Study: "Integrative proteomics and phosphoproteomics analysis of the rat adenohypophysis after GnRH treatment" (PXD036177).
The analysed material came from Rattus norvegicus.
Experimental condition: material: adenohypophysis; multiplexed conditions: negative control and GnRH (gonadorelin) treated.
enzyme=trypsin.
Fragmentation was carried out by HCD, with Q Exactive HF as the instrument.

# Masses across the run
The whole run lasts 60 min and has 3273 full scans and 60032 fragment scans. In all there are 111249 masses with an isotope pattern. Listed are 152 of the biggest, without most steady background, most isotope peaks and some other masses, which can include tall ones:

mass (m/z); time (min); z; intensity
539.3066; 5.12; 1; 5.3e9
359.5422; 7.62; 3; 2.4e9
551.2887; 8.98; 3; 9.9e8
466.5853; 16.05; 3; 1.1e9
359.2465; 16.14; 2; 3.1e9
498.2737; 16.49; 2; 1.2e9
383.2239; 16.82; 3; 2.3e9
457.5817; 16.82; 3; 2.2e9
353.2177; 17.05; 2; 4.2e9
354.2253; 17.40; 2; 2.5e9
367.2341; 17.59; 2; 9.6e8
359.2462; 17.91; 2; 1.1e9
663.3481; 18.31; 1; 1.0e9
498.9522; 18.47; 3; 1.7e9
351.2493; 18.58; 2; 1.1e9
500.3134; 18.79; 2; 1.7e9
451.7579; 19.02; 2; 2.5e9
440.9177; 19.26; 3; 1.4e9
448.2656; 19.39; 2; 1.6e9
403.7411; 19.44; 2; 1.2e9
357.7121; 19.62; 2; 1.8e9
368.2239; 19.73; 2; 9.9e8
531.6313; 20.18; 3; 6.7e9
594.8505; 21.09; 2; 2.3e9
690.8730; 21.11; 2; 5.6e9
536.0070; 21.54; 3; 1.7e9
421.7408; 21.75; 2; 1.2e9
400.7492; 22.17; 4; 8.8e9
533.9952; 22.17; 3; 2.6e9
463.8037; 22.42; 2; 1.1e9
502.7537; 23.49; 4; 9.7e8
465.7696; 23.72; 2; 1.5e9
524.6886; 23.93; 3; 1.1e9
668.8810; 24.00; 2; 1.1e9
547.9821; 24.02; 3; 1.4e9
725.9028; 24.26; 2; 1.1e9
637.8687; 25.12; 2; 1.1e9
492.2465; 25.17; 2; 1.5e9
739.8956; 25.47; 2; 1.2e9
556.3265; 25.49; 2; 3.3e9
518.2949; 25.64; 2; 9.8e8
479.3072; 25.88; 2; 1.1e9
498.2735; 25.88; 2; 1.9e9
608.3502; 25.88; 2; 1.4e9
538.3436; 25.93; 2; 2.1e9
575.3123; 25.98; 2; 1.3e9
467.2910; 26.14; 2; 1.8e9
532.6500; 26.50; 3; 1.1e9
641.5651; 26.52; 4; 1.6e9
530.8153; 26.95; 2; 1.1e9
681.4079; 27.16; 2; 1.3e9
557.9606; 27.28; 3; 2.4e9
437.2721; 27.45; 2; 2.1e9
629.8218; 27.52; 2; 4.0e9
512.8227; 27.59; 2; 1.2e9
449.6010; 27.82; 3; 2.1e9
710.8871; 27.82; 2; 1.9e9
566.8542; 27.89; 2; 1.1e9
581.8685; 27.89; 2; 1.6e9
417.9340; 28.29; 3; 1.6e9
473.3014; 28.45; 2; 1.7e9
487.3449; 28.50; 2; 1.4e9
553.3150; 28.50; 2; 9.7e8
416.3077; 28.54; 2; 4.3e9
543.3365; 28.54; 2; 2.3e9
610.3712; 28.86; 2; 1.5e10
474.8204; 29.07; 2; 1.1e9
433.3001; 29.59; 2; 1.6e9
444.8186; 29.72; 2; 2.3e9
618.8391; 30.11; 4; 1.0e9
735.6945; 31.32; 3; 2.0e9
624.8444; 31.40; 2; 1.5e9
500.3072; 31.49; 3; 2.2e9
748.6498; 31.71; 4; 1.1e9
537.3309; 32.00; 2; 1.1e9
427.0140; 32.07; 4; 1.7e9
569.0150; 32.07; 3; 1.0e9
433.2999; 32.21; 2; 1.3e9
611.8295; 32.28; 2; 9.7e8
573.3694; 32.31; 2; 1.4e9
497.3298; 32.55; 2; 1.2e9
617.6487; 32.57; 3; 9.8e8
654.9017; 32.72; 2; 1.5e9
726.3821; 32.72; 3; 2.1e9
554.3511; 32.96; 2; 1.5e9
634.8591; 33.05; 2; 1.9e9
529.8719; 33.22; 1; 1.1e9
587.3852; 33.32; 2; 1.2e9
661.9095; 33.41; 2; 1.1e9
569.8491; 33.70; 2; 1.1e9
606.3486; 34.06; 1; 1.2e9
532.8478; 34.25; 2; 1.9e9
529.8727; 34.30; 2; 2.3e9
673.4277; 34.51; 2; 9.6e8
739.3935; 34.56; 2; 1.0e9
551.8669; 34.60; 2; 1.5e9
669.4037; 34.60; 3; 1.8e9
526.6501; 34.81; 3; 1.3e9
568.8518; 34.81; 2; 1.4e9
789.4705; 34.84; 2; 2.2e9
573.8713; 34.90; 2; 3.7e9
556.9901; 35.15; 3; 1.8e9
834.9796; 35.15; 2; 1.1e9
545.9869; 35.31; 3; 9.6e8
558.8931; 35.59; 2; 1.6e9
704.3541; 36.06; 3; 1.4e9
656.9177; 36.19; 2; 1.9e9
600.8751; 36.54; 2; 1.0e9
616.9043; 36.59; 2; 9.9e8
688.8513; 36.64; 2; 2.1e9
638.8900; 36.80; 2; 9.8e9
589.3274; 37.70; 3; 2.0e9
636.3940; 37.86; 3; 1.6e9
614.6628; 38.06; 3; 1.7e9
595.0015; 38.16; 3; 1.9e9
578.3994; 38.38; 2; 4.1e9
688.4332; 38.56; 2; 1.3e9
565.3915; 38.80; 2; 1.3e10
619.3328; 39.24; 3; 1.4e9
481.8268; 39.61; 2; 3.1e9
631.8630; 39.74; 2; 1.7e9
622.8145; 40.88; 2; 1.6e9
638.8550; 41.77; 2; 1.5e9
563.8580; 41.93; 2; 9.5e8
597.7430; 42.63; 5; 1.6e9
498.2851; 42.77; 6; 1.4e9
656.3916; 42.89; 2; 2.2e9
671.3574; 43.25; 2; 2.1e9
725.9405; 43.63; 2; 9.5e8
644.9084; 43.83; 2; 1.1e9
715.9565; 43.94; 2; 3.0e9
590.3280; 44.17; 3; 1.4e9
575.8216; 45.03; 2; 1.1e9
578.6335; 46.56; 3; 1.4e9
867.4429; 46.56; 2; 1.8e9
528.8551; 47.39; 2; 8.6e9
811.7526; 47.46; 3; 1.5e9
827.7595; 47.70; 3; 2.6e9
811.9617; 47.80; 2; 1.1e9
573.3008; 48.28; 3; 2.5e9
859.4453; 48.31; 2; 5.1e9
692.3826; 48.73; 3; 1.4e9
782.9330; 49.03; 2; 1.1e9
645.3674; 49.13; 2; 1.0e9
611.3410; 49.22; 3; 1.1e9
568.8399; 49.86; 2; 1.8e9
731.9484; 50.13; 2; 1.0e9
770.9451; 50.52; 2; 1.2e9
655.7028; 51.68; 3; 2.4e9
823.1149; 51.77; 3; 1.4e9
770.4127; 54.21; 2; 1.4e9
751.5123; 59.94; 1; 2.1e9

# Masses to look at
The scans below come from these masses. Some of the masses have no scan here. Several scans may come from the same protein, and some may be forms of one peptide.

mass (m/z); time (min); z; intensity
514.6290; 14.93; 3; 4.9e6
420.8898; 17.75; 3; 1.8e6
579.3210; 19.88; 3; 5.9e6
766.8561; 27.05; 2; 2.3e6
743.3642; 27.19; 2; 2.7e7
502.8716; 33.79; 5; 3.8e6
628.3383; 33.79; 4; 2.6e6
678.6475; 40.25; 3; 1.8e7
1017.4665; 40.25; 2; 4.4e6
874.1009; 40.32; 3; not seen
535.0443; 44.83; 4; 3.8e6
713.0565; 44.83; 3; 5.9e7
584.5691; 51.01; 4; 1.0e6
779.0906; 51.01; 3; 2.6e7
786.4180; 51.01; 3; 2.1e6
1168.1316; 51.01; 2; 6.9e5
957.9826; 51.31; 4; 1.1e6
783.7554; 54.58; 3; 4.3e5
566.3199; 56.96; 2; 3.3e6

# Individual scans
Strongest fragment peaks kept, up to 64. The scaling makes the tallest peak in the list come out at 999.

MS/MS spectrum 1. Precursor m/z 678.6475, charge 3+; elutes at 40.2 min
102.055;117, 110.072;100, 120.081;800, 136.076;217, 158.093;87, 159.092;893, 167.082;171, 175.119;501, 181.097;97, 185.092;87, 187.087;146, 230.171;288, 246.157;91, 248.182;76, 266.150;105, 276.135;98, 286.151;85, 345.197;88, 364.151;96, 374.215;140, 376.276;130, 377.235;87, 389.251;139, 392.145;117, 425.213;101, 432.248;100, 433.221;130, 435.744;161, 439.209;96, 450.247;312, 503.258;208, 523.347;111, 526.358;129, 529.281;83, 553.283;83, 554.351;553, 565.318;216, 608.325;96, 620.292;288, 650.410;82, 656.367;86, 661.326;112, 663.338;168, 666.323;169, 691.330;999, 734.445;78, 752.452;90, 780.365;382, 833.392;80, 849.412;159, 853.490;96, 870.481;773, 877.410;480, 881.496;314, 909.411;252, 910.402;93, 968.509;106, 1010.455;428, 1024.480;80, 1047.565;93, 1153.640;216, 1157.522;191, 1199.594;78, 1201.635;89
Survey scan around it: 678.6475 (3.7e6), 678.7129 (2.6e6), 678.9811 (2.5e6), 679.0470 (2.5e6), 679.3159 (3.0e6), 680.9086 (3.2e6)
Likeliest peptide: [TMT6plex]-ETC[Carbamidomethyl]AWFTENYEQAR
Probability: 99%
Other candidates: none in contention
Source protein: GDP-L-fucose synthase (Gfus, G3V762)
Ions assigned:
| m/z | ion |
|---|---|
| 175.12 | y1 |
| 246.16 | y2 |
| 374.22 | y3 |
| 503.26 | y4 |
| 666.32 | y5 |
| 780.37 | y6 |
| 909.41 | y7 |
| 1010.46 | y8 |
| 1157.52 | y9 |
| 620.29 | b3 |
| 691.33 | b4 |
| 877.41 | b5 |
| 1024.48 | b6 |
| 158.09 | y1-NH3 |
| 663.34 | a4 |
| 849.41 | a5 |
| 102.06 | imm. E |
| 120.08 | imm. F |
| 136.08 | imm. Y |
| 159.09 | imm. W |
| 230.17 | intact tag |

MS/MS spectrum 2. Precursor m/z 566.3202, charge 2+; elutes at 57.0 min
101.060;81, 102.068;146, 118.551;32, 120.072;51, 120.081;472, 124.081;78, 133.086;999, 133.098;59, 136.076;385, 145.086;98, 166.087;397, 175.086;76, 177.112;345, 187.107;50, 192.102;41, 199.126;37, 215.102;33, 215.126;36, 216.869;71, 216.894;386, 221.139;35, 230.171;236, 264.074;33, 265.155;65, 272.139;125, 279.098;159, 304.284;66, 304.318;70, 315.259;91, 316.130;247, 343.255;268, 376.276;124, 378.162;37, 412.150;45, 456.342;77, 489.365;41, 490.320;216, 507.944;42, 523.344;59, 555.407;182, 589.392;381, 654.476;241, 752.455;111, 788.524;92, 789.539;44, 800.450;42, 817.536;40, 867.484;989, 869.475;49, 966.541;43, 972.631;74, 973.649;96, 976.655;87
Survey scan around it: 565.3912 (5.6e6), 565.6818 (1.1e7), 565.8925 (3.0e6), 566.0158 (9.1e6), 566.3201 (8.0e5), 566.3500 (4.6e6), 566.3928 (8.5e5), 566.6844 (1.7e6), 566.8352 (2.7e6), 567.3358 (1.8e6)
Likeliest peptide: [TMT6plex]-LFVYDVF
Probability: 98%
Other candidates: none in contention
Source protein: Tubulin tyrosine ligase like 12 (Ttll12, D4A1Q9)
Ions assigned:
| m/z | ion |
|---|---|
| 166.09 | y1 |
| 265.16 | y2 |
| 343.26 | b1 |
| 490.32 | b2 |
| 589.39 | b3 |
| 752.46 | b4 |
| 867.48 | b5 |
| 315.26 | a1 |
| 187.11 | DV-CO internal |
| 215.10 | DV internal |
| 279.10 | YD internal |
| 120.08 | imm. F |
| 136.08 | imm. Y |
| 230.17 | intact tag |

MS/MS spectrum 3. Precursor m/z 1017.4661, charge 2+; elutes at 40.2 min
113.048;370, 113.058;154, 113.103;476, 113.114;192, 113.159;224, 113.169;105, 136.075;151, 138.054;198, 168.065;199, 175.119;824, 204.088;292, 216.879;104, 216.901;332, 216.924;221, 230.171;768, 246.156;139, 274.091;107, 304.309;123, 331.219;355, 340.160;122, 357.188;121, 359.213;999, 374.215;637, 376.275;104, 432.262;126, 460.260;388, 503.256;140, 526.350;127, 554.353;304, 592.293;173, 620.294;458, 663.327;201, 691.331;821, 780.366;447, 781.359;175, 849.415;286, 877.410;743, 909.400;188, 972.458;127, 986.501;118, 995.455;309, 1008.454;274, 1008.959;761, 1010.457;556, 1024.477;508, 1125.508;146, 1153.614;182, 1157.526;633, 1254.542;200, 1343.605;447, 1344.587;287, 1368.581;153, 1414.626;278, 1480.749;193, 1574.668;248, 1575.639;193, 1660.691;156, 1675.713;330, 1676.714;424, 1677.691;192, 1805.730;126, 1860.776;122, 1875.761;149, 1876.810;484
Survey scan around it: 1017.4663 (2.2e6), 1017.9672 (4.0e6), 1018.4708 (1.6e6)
Same neutral mass as scan 1, in a different charge state and at about the same time. The peaks in common include scan 1's y1, y2, y3, y4, y6, y7, y8 and y9.
Likeliest peptide: [TMT6plex]-ETC[Carbamidomethyl]AWFTENYEQAR
Probability: 99%
Other candidates: none in contention
Source protein: GDP-L-fucose synthase (Gfus, G3V762)
Ions assigned:
| m/z | ion |
|---|---|
| 175.12 | y1 |
| 246.16 | y2 |
| 374.22 | y3 |
| 503.26 | y4 |
| 780.37 | y6 |
| 909.40 | y7 |
| 1010.46 | y8 |
| 1157.53 | y9 |
| 1343.61 | y10 |
| 1414.63 | y11 |
| 1574.67 | y12 |
| 1675.71 | y13 |
| 359.21 | b1 |
| 460.26 | b2 |
| 620.29 | b3 |
| 691.33 | b4 |
| 877.41 | b5 |
| 1024.48 | b6 |
| 1125.51 | b7 |
| 1660.69 | b11 |
| 357.19 | y3-NH3 |
| 331.22 | a1 |
| 432.26 | a2 |
| 592.29 | a3 |
| 849.42 | a5 |
| 1008.45 | precursor-H2O²⁺ |
| 1008.96 | precursor-NH3²⁺ |
| 136.08 | imm. Y |
| 230.17 | intact tag |
| 1676.71 | y13 isotope |

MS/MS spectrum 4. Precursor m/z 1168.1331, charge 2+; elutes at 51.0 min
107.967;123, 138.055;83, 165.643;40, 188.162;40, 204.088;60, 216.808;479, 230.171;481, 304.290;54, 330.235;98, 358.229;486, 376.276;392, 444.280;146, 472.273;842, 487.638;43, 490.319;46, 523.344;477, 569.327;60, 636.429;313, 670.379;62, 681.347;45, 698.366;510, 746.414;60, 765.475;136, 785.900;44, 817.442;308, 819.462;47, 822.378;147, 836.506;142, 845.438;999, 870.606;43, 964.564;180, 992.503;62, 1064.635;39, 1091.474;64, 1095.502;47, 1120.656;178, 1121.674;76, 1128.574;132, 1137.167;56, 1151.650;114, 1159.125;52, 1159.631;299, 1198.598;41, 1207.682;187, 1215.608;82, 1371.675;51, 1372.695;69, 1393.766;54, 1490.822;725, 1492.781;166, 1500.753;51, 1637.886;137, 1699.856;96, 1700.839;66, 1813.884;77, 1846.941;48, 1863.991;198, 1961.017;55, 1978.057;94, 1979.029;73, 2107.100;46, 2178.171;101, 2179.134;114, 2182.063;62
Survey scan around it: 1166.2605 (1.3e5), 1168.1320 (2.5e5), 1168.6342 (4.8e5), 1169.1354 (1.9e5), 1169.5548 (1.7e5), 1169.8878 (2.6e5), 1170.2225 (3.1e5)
Likeliest peptide: [TMT6plex]-QNPEFPWSGVQAEIFK[TMT6plex]
Probability: 99%
Other candidates: none in contention
Source protein: Tubulin tyrosine ligase like 12 (Ttll12, D4A1Q9)
Ions assigned:
| m/z | ion |
|---|---|
| 376.28 | y1 |
| 523.34 | y2 |
| 636.43 | y3 |
| 765.48 | y4 |
| 836.51 | y5 |
| 964.56 | y6 |
| 1120.66 | y8 |
| 1207.68 | y9 |
| 1393.77 | y10 |
| 1490.82 | y11 |
| 1637.89 | y12 |
| 819.46 | y12²⁺ |
| 1863.99 | y14 |
| 1978.06 | y15 |
| 358.23 | b1 |
| 472.27 | b2 |
| 569.33 | b3 |
| 698.37 | b4 |
| 845.44 | b5 |
| 1128.57 | b7 |
| 1215.61 | b8 |
| 1371.68 | b10 |
| 1699.86 | b13 |
| 1846.94 | y14-NH3 |
| 1961.02 | y15-NH3 |
| 681.35 | b4-NH3 |
| 330.24 | a1 |
| 444.28 | a2 |
| 817.44 | a5 |
| 1159.13 | precursor-H2O²⁺ |
| 1159.63 | precursor-NH3²⁺ |
| 230.17 | intact tag |

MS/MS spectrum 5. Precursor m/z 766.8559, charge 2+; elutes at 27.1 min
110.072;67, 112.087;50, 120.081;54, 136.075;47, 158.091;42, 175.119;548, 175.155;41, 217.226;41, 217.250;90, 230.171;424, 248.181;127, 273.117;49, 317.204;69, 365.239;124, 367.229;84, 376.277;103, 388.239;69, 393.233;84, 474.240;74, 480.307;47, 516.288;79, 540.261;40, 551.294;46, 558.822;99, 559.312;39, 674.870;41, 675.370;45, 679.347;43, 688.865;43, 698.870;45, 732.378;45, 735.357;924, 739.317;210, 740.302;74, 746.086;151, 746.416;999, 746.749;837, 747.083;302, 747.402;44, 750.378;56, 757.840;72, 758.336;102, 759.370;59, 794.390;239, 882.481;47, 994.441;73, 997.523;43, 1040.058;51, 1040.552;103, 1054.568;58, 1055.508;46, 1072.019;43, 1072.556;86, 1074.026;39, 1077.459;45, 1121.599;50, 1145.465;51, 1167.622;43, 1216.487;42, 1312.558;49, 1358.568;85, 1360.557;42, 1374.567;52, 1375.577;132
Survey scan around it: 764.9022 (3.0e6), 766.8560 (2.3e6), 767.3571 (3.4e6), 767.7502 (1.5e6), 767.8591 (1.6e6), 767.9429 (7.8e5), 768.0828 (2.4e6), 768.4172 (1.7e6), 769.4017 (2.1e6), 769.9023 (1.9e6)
Likeliest peptide: [TMT6plex]-SAYQDFNGMDR
Probability: 99%
Other candidates: none in contention
Source protein: DBIRD complex subunit ZNF326 (Zfp326, A0ABK0LL74)
Ions assigned:
| m/z | ion |
|---|---|
| 175.12 | y1 |
| 739.32 | y6 |
| 1145.47 | y9 |
| 1216.49 | y10 |
| 317.20 | b1 |
| 388.24 | b2 |
| 551.29 | b3 |
| 794.39 | b5 |
| 1055.51 | b7 |
| 1358.57 | b10 |
| 158.09 | y1-NH3 |
| 273.12 | y2-NH3 |
| 757.84 | precursor-H2O²⁺ |
| 758.34 | precursor-NH3²⁺ |
| 112.09 | imm. R-NH3 |
| 120.08 | imm. F |
| 136.08 | imm. Y |
| 230.17 | intact tag |

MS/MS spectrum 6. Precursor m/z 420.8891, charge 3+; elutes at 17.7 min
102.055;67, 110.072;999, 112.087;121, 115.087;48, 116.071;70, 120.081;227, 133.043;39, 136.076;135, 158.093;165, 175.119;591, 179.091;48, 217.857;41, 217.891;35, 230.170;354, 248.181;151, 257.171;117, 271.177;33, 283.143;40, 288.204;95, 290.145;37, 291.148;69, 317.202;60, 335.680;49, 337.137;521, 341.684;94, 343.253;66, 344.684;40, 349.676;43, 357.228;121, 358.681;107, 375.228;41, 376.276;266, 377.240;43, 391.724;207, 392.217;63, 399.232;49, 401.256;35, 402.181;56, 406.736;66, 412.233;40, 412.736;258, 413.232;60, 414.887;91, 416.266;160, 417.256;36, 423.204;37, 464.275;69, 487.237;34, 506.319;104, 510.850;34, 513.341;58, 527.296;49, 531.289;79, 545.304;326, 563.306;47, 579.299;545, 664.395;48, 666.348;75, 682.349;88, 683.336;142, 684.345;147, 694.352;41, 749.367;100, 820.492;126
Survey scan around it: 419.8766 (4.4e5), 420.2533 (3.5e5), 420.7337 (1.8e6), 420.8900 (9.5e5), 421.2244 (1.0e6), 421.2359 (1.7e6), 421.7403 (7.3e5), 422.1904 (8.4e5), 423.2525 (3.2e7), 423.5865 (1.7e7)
Likeliest peptide: [TMT6plex]-SFDHEQLR
Probability: 99%
Other candidates: none in contention
Source protein: RCG49295, isoform CRA_h (Pcdhgb2, A6J391)
Ions assigned:
| m/z | ion |
|---|---|
| 175.12 | y1 |
| 288.20 | y2 |
| 416.27 | y3 |
| 545.30 | y4 |
| 341.68 | y5²⁺ |
| 317.20 | b1 |
| 464.28 | b2 |
| 579.30 | b3 |
| 358.68 | b4²⁺ |
| 423.20 | b5²⁺ |
| 487.24 | b6²⁺ |
| 158.09 | y1-NH3 |
| 271.18 | y2-NH3 |
| 399.23 | y3-NH3 |
| 527.30 | y4-H2O |
| 349.68 | b4-H2O²⁺ |
| 414.89 | precursor-H2O³⁺ |
| 102.06 | imm. E |
| 110.07 | imm. H |
| 112.09 | imm. R-NH3 |
| 120.08 | imm. F |
| 230.17 | intact tag |

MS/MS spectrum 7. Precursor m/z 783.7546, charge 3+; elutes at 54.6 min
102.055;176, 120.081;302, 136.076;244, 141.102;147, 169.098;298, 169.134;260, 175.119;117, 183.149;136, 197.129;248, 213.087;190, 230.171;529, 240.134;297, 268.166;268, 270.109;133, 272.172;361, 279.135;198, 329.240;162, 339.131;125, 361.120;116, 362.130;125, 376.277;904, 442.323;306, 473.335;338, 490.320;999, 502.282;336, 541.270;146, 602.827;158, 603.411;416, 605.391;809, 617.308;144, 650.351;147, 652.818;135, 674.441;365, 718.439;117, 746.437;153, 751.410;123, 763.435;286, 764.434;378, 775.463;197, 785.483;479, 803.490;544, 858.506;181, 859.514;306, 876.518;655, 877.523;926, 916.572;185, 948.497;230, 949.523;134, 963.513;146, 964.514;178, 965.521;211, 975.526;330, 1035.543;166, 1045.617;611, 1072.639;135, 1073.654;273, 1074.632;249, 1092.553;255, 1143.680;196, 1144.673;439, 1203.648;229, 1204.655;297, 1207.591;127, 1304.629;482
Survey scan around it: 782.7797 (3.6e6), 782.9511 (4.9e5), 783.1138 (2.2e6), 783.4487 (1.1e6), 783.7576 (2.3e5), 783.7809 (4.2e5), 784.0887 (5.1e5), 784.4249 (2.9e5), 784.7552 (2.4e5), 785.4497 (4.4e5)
Likeliest peptide: [TMT6plex]-VLYPTLEPDGSALFDMVPR
Probability: 99%
Other candidates: none in contention
Source protein: RCG49295, isoform CRA_h (Pcdhgb2, A6J391)
Ions assigned:
| m/z | ion |
|---|---|
| 175.12 | y1 |
| 272.17 | y2 |
| 502.28 | y4 |
| 617.31 | y5 |
| 948.50 | y8 |
| 1035.54 | y9 |
| 1092.55 | y10 |
| 1207.59 | y11 |
| 1304.63 | y12 |
| 652.82 | y12²⁺ |
| 329.24 | b1 |
| 442.32 | b2 |
| 605.39 | b3 |
| 803.49 | b5 |
| 916.57 | b6 |
| 1045.62 | b7 |
| 785.48 | b5-H2O |
| 270.11 | PDG internal |
| 102.06 | imm. E |
| 120.08 | imm. F |
| 136.08 | imm. Y |
| 230.17 | intact tag |
Probably mixed in: [TMT6plex]-FLWSLPVAPAAC[Carbamidomethyl]EALNK[TMT6plex] [z=3] - y1 376.28, y2 490.32, y4 674.44, b4 763.44, b5 876.52, y6 963.51, b7 1072.64, b8 1143.68

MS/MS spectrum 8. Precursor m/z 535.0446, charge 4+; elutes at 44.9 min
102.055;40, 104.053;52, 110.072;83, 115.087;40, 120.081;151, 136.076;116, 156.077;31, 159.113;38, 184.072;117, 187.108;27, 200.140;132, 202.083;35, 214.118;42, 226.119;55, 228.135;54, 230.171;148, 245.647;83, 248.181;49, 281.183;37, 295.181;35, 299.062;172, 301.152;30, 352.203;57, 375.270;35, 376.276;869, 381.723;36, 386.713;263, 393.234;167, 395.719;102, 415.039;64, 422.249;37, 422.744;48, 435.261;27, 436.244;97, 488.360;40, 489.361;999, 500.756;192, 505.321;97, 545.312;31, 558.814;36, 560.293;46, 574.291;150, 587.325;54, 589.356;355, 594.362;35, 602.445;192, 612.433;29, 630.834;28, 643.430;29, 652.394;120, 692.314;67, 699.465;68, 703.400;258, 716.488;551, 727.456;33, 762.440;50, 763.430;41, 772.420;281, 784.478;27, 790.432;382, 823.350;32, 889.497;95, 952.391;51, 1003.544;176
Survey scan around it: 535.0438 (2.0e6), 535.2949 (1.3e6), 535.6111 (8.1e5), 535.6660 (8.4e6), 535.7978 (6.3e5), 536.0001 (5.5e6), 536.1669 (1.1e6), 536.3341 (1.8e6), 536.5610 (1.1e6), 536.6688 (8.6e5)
Likeliest peptide: [TMT6plex]-QVHYNEFIPQFEK[TMT6plex]
Probability: 99%
Other candidates: none in contention
Source protein: Tubulin tyrosine ligase like 12 (Ttll12, D4A1Q9)
Ions assigned:
| m/z | ion |
|---|---|
| 376.28 | y1 |
| 505.32 | y2 |
| 652.39 | y3 |
| 594.36 | b3 |
| 500.76 | b6²⁺ |
| 574.29 | b7²⁺ |
| 630.83 | b8²⁺ |
| 762.44 | y4-H2O |
| 381.72 | y4-H2O²⁺ |
| 102.06 | imm. E |
| 110.07 | imm. H |
| 120.08 | imm. F |
| 136.08 | imm. Y |
| 230.17 | intact tag |

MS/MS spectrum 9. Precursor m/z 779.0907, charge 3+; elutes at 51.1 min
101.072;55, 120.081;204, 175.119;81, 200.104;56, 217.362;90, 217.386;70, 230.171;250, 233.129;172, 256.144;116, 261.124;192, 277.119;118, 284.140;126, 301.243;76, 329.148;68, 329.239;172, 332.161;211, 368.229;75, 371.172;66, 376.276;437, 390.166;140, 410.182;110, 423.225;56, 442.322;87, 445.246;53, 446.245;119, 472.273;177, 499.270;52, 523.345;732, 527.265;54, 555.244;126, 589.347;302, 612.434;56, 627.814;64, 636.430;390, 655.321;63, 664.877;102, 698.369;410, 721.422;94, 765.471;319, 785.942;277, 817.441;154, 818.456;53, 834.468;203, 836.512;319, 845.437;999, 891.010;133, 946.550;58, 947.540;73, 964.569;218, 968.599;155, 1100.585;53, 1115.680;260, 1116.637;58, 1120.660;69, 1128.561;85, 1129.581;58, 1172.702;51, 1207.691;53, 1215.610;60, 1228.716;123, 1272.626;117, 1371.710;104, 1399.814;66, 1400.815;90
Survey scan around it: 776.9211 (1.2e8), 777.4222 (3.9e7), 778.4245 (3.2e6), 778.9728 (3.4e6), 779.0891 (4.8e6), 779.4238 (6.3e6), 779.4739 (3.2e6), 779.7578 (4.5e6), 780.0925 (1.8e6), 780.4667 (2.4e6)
The same neutral mass as scan 4, in a different charge state and at about the same time. Recurring here: scan 4's y1, y2, y3, y4, y5, y6, y8 and y9.
Likeliest peptide: [TMT6plex]-QNPEFPWSGVQAEIFK[TMT6plex]
Probability: 99%
Other candidates: none in contention
Source protein: Tubulin tyrosine ligase like 12 (Ttll12, D4A1Q9)
Ions assigned:
| m/z | ion |
|---|---|
| 376.28 | y1 |
| 523.35 | y2 |
| 636.43 | y3 |
| 765.47 | y4 |
| 836.51 | y5 |
| 964.57 | y6 |
| 1120.66 | y8 |
| 1207.69 | y9 |
| 472.27 | b2 |
| 698.37 | b4 |
| 845.44 | b5 |
| 1128.56 | b7 |
| 1215.61 | b8 |
| 1272.63 | b9 |
| 946.55 | y6-H2O |
| 947.54 | y6-NH3 |
| 817.44 | a5 |
| 200.10 | QA internal |
| 256.14 | PW-CO internal |
| 277.12 | EF internal |
| 284.14 | PW internal |
| 329.15 | QAE internal |
| 371.17 | PWS internal |
| 527.27 | PWSGV internal |
| 655.32 | PWSGVQ internal |
| 101.07 | imm. Q |
| 120.08 | imm. F |
| 230.17 | intact tag |

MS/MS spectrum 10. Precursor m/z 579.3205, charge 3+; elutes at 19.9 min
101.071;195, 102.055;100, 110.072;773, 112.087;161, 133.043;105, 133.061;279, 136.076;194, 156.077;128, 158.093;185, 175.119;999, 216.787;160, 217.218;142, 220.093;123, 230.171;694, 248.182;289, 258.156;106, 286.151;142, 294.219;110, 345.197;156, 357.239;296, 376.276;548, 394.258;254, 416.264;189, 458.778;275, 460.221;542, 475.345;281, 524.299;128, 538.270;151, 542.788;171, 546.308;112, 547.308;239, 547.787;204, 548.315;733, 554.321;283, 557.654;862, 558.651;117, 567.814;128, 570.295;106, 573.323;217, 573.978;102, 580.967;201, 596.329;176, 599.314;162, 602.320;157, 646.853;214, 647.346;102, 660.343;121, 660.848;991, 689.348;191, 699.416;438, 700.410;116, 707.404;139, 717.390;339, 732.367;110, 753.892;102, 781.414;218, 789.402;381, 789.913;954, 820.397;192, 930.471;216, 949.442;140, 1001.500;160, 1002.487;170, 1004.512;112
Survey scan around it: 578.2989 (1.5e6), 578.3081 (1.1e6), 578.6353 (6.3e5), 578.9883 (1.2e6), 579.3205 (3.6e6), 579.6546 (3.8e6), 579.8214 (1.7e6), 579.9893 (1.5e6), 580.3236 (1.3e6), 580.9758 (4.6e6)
Likeliest peptide: [TMT6plex]-K[TMT6plex]AEEMSGEIQR
Probability: 99%
Other candidates: none in contention
Source protein: GB1/RHD3-type G domain-containing protein (ENSRNOG00000066766, A0A8I5YC51)
Ions assigned:
| m/z | ion |
|---|---|
| 175.12 | y1 |
| 416.26 | y3 |
| 602.32 | y5 |
| 820.40 | y7 |
| 949.44 | y8 |
| 294.22 | b1²⁺ |
| 394.26 | b3²⁺ |
| 458.78 | b4²⁺ |
| 524.30 | b5²⁺ |
| 567.81 | b6²⁺ |
| 596.33 | b7²⁺ |
| 660.85 | b8²⁺ |
| 717.39 | b9²⁺ |
| 781.41 | b10²⁺ |
| 158.09 | y1-NH3 |
| 286.15 | y2-NH3 |
| 101.07 | imm. Q |
| 102.06 | imm. E |
| 112.09 | imm. R-NH3 |
| 230.17 | intact tag |

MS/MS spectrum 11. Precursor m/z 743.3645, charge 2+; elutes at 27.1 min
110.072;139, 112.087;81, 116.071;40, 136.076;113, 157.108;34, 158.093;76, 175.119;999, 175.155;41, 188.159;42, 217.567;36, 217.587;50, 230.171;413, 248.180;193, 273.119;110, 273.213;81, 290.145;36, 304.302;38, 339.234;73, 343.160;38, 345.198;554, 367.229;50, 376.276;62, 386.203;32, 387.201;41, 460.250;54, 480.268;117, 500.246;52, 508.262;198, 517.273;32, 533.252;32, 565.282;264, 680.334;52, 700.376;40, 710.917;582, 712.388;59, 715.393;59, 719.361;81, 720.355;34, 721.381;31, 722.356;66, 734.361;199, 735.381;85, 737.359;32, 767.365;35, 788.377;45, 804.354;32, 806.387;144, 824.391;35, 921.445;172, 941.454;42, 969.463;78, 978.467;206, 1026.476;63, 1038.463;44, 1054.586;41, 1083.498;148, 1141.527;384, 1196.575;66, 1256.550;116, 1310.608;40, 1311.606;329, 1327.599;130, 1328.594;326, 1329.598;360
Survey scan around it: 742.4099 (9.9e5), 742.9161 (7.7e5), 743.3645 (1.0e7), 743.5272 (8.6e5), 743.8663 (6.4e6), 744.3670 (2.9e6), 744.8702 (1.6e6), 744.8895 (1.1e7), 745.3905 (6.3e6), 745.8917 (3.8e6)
Likeliest peptide: [TMT6plex]-DYGPGSYGGLDR
Probability: 99%
Other candidates: none in contention
Source protein: DBIRD complex subunit ZNF326 (Zfp326, A0ABK0LL74)
Ions assigned:
| m/z | ion |
|---|---|
| 175.12 | y1 |
| 290.15 | y2 |
| 460.25 | y4 |
| 517.27 | y5 |
| 680.33 | y6 |
| 767.37 | y7 |
| 824.39 | y8 |
| 921.45 | y9 |
| 978.47 | y10 |
| 1141.53 | y11 |
| 345.20 | b1 |
| 508.26 | b2 |
| 565.28 | b3 |
| 719.36 | b5 |
| 806.39 | b6 |
| 969.46 | b7 |
| 1026.48 | b8 |
| 1083.50 | b9 |
| 1196.58 | b10 |
| 1311.61 | b11 |
| 157.11 | y1-H2O |
| 158.09 | y1-NH3 |
| 273.12 | y2-NH3 |
| 386.20 | y3-NH3 |
| 500.25 | y5-NH3 |
| 788.38 | b6-H2O |
| 480.27 | a2 |
| 941.45 | a7 |
| 734.36 | precursor-H2O²⁺ |
| 343.16 | GGLD internal |
| 112.09 | imm. R-NH3 |
| 136.08 | imm. Y |
| 230.17 | intact tag |

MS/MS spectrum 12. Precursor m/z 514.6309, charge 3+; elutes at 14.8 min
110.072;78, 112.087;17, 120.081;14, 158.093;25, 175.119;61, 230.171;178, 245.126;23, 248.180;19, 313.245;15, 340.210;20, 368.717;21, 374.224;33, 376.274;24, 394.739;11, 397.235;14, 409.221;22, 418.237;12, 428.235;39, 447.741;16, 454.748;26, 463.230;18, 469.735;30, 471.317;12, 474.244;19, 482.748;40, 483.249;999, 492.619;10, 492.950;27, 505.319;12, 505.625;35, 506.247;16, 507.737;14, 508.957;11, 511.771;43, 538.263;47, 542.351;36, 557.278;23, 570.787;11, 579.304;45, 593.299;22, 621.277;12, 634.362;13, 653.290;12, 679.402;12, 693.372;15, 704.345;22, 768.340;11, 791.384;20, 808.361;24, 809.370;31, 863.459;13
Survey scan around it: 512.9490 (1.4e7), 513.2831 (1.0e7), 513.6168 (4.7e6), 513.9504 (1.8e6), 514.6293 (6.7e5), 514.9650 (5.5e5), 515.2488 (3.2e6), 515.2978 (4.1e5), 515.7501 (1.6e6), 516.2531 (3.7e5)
Likeliest peptide: [TMT6plex]-QLAHGTAEEK[TMT6plex]
Probability: 80%
Other candidates: none in contention
Source protein: Tubulin tyrosine ligase like 12 (Ttll12, D4A1Q9), if the peptide is right
Ions assigned:
| m/z | ion |
|---|---|
| 376.27 | y1 |
| 505.32 | y2 |
| 634.36 | y3 |
| 863.46 | y6 |
| 471.32 | b2 |
| 542.35 | b3 |
| 679.40 | b4 |
| 340.21 | b4²⁺ |
| 368.72 | b5²⁺ |
| 508.96 | precursor-NH3³⁺ |
| 110.07 | imm. H |
| 230.17 | intact tag |

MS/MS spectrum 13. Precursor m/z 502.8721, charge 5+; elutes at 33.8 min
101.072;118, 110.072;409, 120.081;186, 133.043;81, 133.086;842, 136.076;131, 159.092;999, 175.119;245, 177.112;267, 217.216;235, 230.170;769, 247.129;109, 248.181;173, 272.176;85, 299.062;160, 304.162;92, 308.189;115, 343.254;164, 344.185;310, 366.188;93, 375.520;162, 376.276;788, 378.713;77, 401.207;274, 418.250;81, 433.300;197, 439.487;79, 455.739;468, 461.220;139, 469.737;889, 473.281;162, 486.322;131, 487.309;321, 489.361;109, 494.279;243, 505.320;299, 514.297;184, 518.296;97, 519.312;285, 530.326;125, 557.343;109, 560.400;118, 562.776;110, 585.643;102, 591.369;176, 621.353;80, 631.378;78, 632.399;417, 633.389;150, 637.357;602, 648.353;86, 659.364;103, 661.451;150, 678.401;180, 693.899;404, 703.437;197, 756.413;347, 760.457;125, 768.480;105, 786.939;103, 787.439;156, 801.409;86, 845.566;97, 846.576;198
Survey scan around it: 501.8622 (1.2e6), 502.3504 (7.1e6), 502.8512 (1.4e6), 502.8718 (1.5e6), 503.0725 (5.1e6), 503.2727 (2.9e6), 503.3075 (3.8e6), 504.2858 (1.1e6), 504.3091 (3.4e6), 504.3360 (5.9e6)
Likeliest peptide: [TMT6plex]-RGEDNHWIC[Carbamidomethyl]K[TMT6plex]PWNLAR
Probability: 99%
Other candidates: none in contention
Source protein: Tubulin tyrosine ligase like 12 (Ttll12, D4A1Q9)
Ions assigned:
| m/z | ion |
|---|---|
| 175.12 | y1 |
| 473.28 | y4 |
| 659.36 | y5 |
| 756.41 | y6 |
| 378.71 | y6²⁺ |
| 557.34 | y7²⁺ |
| 637.36 | y8²⁺ |
| 693.90 | y9²⁺ |
| 786.94 | y10²⁺ |
| 344.19 | b4²⁺ |
| 801.41 | b5 |
| 401.21 | b5²⁺ |
| 469.74 | b6²⁺ |
| 562.78 | b7²⁺ |
| 375.52 | b7³⁺ |
| 585.64 | b10³⁺ |
| 461.22 | b6-NH3²⁺ |
| 631.38 | IC[Carbamidomethyl]K[TMT6plex] internal |
| 110.07 | imm. H |
| 133.04 | imm. C(cam) |
| 159.09 | imm. W |
| 230.17 | intact tag |
| 787.44 | y10²⁺ isotope |

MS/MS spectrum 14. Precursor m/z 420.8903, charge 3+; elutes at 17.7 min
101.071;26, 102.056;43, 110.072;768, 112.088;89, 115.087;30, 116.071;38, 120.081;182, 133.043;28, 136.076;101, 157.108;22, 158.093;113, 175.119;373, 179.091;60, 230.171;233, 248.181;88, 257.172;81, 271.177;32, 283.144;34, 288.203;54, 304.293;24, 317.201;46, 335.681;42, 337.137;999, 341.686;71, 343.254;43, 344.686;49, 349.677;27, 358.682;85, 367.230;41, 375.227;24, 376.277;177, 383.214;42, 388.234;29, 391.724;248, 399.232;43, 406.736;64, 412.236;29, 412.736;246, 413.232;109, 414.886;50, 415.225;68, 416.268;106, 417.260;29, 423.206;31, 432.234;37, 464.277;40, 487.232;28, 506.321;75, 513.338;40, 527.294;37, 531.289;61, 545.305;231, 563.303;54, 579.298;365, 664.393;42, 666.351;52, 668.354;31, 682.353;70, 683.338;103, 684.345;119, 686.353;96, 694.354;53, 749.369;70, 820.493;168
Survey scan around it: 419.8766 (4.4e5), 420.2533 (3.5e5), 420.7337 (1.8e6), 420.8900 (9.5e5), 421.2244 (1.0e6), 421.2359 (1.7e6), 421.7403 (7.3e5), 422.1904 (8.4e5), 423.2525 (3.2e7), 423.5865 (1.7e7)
The same precursor as scan 6 and at about the same time. Recurring here: scan 6's b4²⁺, b5²⁺, b6²⁺, y1, y2, y3, y4 and y5²⁺.
Likeliest peptide: [TMT6plex]-SFDHEQLR
Probability: 99%
Other candidates: none in contention
Source protein: RCG49295, isoform CRA_h (Pcdhgb2, A6J391)
Ions assigned:
| m/z | ion |
|---|---|
| 175.12 | y1 |
| 288.20 | y2 |
| 416.27 | y3 |
| 545.31 | y4 |
| 341.69 | y5²⁺ |
| 317.20 | b1 |
| 464.28 | b2 |
| 579.30 | b3 |
| 358.68 | b4²⁺ |
| 423.21 | b5²⁺ |
| 487.23 | b6²⁺ |
| 157.11 | y1-H2O |
| 158.09 | y1-NH3 |
| 271.18 | y2-NH3 |
| 399.23 | y3-NH3 |
| 527.29 | y4-H2O |
| 349.68 | b4-H2O²⁺ |
| 414.89 | precursor-H2O³⁺ |
| 101.07 | imm. Q |
| 102.06 | imm. E |
| 110.07 | imm. H |
| 112.09 | imm. R-NH3 |
| 120.08 | imm. F |
| 230.17 | intact tag |

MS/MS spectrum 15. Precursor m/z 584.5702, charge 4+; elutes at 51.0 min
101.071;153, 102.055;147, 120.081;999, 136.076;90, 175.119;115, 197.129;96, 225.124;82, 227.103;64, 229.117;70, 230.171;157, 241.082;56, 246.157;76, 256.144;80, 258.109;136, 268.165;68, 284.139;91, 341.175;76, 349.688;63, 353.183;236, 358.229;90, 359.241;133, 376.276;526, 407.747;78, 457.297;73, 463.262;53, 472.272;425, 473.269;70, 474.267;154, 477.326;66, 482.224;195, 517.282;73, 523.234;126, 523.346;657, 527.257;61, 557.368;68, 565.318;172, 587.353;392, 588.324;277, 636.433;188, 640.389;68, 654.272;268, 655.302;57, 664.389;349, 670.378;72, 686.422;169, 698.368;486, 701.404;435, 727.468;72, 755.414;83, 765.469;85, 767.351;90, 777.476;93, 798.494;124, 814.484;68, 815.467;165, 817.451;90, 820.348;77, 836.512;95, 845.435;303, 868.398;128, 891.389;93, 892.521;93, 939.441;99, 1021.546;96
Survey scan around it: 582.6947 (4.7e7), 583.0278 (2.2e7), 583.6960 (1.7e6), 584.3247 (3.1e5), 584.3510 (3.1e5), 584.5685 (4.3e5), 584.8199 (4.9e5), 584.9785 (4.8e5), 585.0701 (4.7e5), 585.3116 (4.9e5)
The same neutral mass as scan 4, in a different charge state and at about the same time. Recurring here: scan 4's b2, b4, b5, y1, y2, y3, y4 and y5.
Likeliest peptide: [TMT6plex]-QNPEFPWSGVQAEIFK[TMT6plex]
Probability: 99%
Other candidates: none in contention
Source protein: Tubulin tyrosine ligase like 12 (Ttll12, D4A1Q9)
Ions assigned:
| m/z | ion |
|---|---|
| 376.28 | y1 |
| 523.35 | y2 |
| 636.43 | y3 |
| 765.47 | y4 |
| 836.51 | y5 |
| 358.23 | b1 |
| 472.27 | b2 |
| 698.37 | b4 |
| 845.44 | b5 |
| 474.27 | y6-NH3²⁺ |
| 670.38 | a4 |
| 101.07 | imm. Q |
| 102.06 | imm. E |
| 120.08 | imm. F |
| 230.17 | intact tag |

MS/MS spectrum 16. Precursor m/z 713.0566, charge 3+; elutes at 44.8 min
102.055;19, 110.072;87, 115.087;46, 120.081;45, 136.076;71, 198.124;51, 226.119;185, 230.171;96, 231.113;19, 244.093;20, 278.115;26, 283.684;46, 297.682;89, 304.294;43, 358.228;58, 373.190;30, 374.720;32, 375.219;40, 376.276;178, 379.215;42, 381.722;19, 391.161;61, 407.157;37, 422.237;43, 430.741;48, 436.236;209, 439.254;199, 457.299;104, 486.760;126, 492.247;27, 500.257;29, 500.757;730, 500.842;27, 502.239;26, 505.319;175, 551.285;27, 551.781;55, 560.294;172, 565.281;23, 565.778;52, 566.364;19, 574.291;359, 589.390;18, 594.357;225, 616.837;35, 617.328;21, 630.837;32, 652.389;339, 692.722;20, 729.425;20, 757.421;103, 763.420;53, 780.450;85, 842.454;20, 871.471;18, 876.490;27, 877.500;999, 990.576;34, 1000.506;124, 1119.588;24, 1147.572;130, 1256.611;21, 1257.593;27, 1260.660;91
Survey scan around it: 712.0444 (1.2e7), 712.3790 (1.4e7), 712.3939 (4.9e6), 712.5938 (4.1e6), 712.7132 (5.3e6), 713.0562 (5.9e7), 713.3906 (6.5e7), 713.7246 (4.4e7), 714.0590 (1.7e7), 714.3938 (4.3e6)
Same neutral mass as scan 8, in a different charge state and at about the same time. The peaks in common include that scan's b3, b6²⁺, b7²⁺, b8²⁺, y1, y2 and y3.
Likeliest peptide: [TMT6plex]-QVHYNEFIPQFEK[TMT6plex]
Probability: 99%
Other candidates: none in contention
Source protein: Tubulin tyrosine ligase like 12 (Ttll12, D4A1Q9)
Ions assigned:
| m/z | ion |
|---|---|
| 376.28 | y1 |
| 505.32 | y2 |
| 652.39 | y3 |
| 780.45 | y4 |
| 877.50 | y5 |
| 439.25 | y5²⁺ |
| 990.58 | y6 |
| 358.23 | b1 |
| 457.30 | b2 |
| 594.36 | b3 |
| 297.68 | b3²⁺ |
| 757.42 | b4 |
| 379.22 | b4²⁺ |
| 871.47 | b5 |
| 436.24 | b5²⁺ |
| 1000.51 | b6 |
| 500.76 | b6²⁺ |
| 1147.57 | b7 |
| 574.29 | b7²⁺ |
| 1260.66 | b8 |
| 630.84 | b8²⁺ |
| 763.42 | y4-NH3 |
| 381.72 | y4-H2O²⁺ |
| 430.74 | y5-NH3²⁺ |
| 492.25 | b6-NH3²⁺ |
| 565.28 | b7-H2O²⁺ |
| 565.78 | b7-NH3²⁺ |
| 566.36 | a3 |
| 729.43 | a4 |
| 1119.59 | a7 |
| 198.12 | PQ-CO internal |
| 226.12 | PQ internal |
| 244.09 | NE internal |
| 278.12 | YN internal |
| 373.19 | PQF internal |
| 391.16 | NEF internal |
| 407.16 | YNE internal |
| 102.06 | imm. E |
| 110.07 | imm. H |
| 120.08 | imm. F |
| 136.08 | imm. Y |
| 230.17 | intact tag |

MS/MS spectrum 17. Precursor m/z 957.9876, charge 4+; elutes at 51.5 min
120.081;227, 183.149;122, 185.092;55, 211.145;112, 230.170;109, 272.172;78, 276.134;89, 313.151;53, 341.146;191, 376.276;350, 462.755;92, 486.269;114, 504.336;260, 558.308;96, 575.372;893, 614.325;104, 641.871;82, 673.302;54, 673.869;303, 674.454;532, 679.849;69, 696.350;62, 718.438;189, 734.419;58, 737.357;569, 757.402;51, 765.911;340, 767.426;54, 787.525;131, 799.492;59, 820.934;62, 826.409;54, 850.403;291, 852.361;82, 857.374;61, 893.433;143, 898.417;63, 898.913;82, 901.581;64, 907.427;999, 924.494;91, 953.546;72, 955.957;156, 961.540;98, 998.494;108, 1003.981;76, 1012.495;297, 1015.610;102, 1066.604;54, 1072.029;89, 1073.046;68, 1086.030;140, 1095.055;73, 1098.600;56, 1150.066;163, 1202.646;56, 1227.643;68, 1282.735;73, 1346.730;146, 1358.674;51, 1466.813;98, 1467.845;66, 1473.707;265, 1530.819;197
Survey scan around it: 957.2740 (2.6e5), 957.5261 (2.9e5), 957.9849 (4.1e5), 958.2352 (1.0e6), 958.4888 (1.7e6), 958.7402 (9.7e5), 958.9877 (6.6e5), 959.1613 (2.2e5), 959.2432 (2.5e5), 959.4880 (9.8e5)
Likeliest peptide: [TMT6plex]-FILDGWHEMDPENPLFQPSPSM[Oxidation]NNLVAQK[TMT6plex]
Probability: 99%
Other candidates: none in contention
Source protein: Hydroxyacyl-coenzyme A dehydrogenase, mitochondrial (Hadh, Q9WVK7)
Ions assigned:
| m/z | ion |
|---|---|
| 376.28 | y1 |
| 504.34 | y2 |
| 575.37 | y3 |
| 787.53 | y5 |
| 901.58 | y6 |
| 1015.61 | y7 |
| 1346.73 | y10 |
| 673.87 | y10²⁺ |
| 1530.82 | y12 |
| 765.91 | y12²⁺ |
| 718.44 | b4 |
| 961.54 | b6 |
| 1098.60 | b7 |
| 1227.64 | b8 |
| 614.33 | b8²⁺ |
| 1358.67 | b9 |
| 679.85 | b9²⁺ |
| 1473.71 | b10 |
| 737.36 | b10²⁺ |
| 850.40 | b12²⁺ |
| 907.43 | b13²⁺ |
| 955.96 | b14²⁺ |
| 1012.50 | b15²⁺ |
| 1086.03 | b16²⁺ |
| 1150.07 | b17²⁺ |
| 1282.74 | y10-CH4SO |
| 641.87 | y10-CH4SO²⁺ |
| 1466.81 | y12-CH4SO |
| 757.40 | y12-NH3²⁺ |
| 820.93 | y13-H2O²⁺ |
| 898.42 | b13-H2O²⁺ |
| 898.91 | b13-NH3²⁺ |
| 1003.98 | b15-NH3²⁺ |
| 183.15 | PL-CO internal |
| 185.09 | PS internal |
| 211.15 | PL internal |
| 276.13 | FQ internal |
| 313.15 | QPS internal |
| 341.15 | PEN internal |
| 486.27 | PLFQ internal |
| 673.30 | PSM[Oxidation]NNL internal |
| 120.08 | imm. F |
| 230.17 | intact tag |

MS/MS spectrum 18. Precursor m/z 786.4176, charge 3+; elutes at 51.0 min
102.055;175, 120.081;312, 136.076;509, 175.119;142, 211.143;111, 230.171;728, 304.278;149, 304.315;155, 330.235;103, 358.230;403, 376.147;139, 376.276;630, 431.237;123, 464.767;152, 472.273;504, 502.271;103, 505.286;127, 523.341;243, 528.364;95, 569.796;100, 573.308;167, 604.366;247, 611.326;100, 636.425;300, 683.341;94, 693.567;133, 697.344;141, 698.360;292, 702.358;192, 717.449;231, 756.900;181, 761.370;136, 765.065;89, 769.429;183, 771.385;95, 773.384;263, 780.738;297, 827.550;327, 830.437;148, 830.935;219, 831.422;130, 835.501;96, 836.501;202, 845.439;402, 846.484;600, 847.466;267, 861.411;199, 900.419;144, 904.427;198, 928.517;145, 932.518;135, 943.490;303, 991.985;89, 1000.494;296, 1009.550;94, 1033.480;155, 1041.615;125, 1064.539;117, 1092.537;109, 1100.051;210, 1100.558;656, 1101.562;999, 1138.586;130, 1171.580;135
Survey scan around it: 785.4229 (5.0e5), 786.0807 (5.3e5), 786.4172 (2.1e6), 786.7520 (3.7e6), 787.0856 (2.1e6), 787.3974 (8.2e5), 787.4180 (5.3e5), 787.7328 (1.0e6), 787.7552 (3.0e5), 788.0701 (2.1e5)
Likeliest peptide: [TMT6plex]-QNPEFPWSGVQAEIFK[TMT6plex] + a sodium ion in place of a proton (+21.982 Da) (site open)
Probability: 40%
Other candidates: none in contention
Source protein: Tubulin tyrosine ligase like 12 (Ttll12, D4A1Q9), if the peptide is right
Ions assigned:
| m/z | ion |
|---|---|
| 376.28 | y1 |
| 523.34 | y2 |
| 636.43 | y3 |
| 756.90 | y11²⁺ |
| 830.44 | y12²⁺ |
| 943.49 | y14²⁺ |
| 1000.49 | y15²⁺ |
| 358.23 | b1 |
| 472.27 | b2 |
| 698.36 | b4 |
| 845.44 | b5 |
| 769.43 | y4-H2O |
| 991.99 | y15-NH3²⁺ |
| 330.24 | a1 |
| 780.74 | precursor-NH3³⁺ |
| 102.06 | imm. E |
| 120.08 | imm. F |
| 230.17 | intact tag |
| 830.94 | y12²⁺ isotope |

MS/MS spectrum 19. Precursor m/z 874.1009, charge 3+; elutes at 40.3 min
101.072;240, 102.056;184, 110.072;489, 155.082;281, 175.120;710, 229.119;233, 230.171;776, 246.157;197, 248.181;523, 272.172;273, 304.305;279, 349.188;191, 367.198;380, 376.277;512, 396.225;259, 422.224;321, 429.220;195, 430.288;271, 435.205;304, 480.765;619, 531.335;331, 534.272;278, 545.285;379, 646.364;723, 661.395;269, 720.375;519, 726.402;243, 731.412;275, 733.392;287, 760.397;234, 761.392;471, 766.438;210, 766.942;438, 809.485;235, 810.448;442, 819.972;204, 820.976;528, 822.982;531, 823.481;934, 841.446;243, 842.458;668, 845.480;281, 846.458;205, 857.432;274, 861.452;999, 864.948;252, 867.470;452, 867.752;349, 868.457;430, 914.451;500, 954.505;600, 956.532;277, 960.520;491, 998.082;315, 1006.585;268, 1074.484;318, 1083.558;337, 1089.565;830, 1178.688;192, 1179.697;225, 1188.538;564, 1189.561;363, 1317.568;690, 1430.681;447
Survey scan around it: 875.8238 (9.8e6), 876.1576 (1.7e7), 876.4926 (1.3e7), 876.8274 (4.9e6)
Likeliest peptide: no peptide assigned

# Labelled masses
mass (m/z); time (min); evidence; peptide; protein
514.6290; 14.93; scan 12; [TMT6plex]-QLAHGTAEEK[TMT6plex] (uncertain); Ttll12, if the peptide is right
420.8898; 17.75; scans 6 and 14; [TMT6plex]-SFDHEQLR; Pcdhgb2
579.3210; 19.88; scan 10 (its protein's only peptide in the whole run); [TMT6plex]-K[TMT6plex]AEEMSGEIQR; GB1/RHD3-type G domain-containing protein (A0A8I5YC51) (rests on one peptide)
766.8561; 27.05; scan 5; [TMT6plex]-SAYQDFNGMDR; Zfp326
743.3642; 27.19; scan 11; [TMT6plex]-DYGPGSYGGLDR; Zfp326
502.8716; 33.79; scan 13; [TMT6plex]-RGEDNHWIC[Carbamidomethyl]K[TMT6plex]PWNLAR; Ttll12
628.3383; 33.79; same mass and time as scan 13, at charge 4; [TMT6plex]-RGEDNHWIC[Carbamidomethyl]K[TMT6plex]PWNLAR; Ttll12
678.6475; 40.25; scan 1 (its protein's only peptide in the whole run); [TMT6plex]-ETC[Carbamidomethyl]AWFTENYEQAR; Gfus (rests on one peptide)
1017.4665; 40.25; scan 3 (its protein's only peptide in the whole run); [TMT6plex]-ETC[Carbamidomethyl]AWFTENYEQAR; Gfus (rests on one peptide)
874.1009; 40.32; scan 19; not assigned; -
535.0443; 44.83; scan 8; [TMT6plex]-QVHYNEFIPQFEK[TMT6plex]; Ttll12
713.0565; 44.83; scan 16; [TMT6plex]-QVHYNEFIPQFEK[TMT6plex]; Ttll12
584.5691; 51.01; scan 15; [TMT6plex]-QNPEFPWSGVQAEIFK[TMT6plex]; Ttll12
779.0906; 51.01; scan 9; [TMT6plex]-QNPEFPWSGVQAEIFK[TMT6plex]; Ttll12
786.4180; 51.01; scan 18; [TMT6plex]-QNPEFPWSGVQAEIFK[TMT6plex] + a sodium ion in place of a proton (+21.982 Da) (site open) (only a guess); Ttll12, if the peptide is right
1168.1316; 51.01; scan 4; [TMT6plex]-QNPEFPWSGVQAEIFK[TMT6plex]; Ttll12
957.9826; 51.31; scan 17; [TMT6plex]-FILDGWHEMDPENPLFQPSPSM[Oxidation]NNLVAQK[TMT6plex]; Hadh
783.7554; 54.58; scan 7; [TMT6plex]-VLYPTLEPDGSALFDMVPR; Pcdhgb2
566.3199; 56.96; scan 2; [TMT6plex]-LFVYDVF; Ttll12

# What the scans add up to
- Scans 2, 4, 8, 9, 13, 15 and 16: 4 peptides of Tubulin tyrosine ligase like 12 (Ttll12, D4A1Q9). These scans cover residues 454-469, 529-535 and 569-597 of its 688 residues. Scans 12 and 18 may belong here too.
- Scans 5 and 11: 2 peptides of DBIRD complex subunit ZNF326 (Zfp326, A0ABK0LL74). These scans cover residues 202-224 of its 786 residues.
- Scans 6, 7 and 14: 2 peptides of RCG49295, isoform CRA_h (Pcdhgb2, A6J391). These scans cover residues 518-525 and 561-579 of its 928 residues.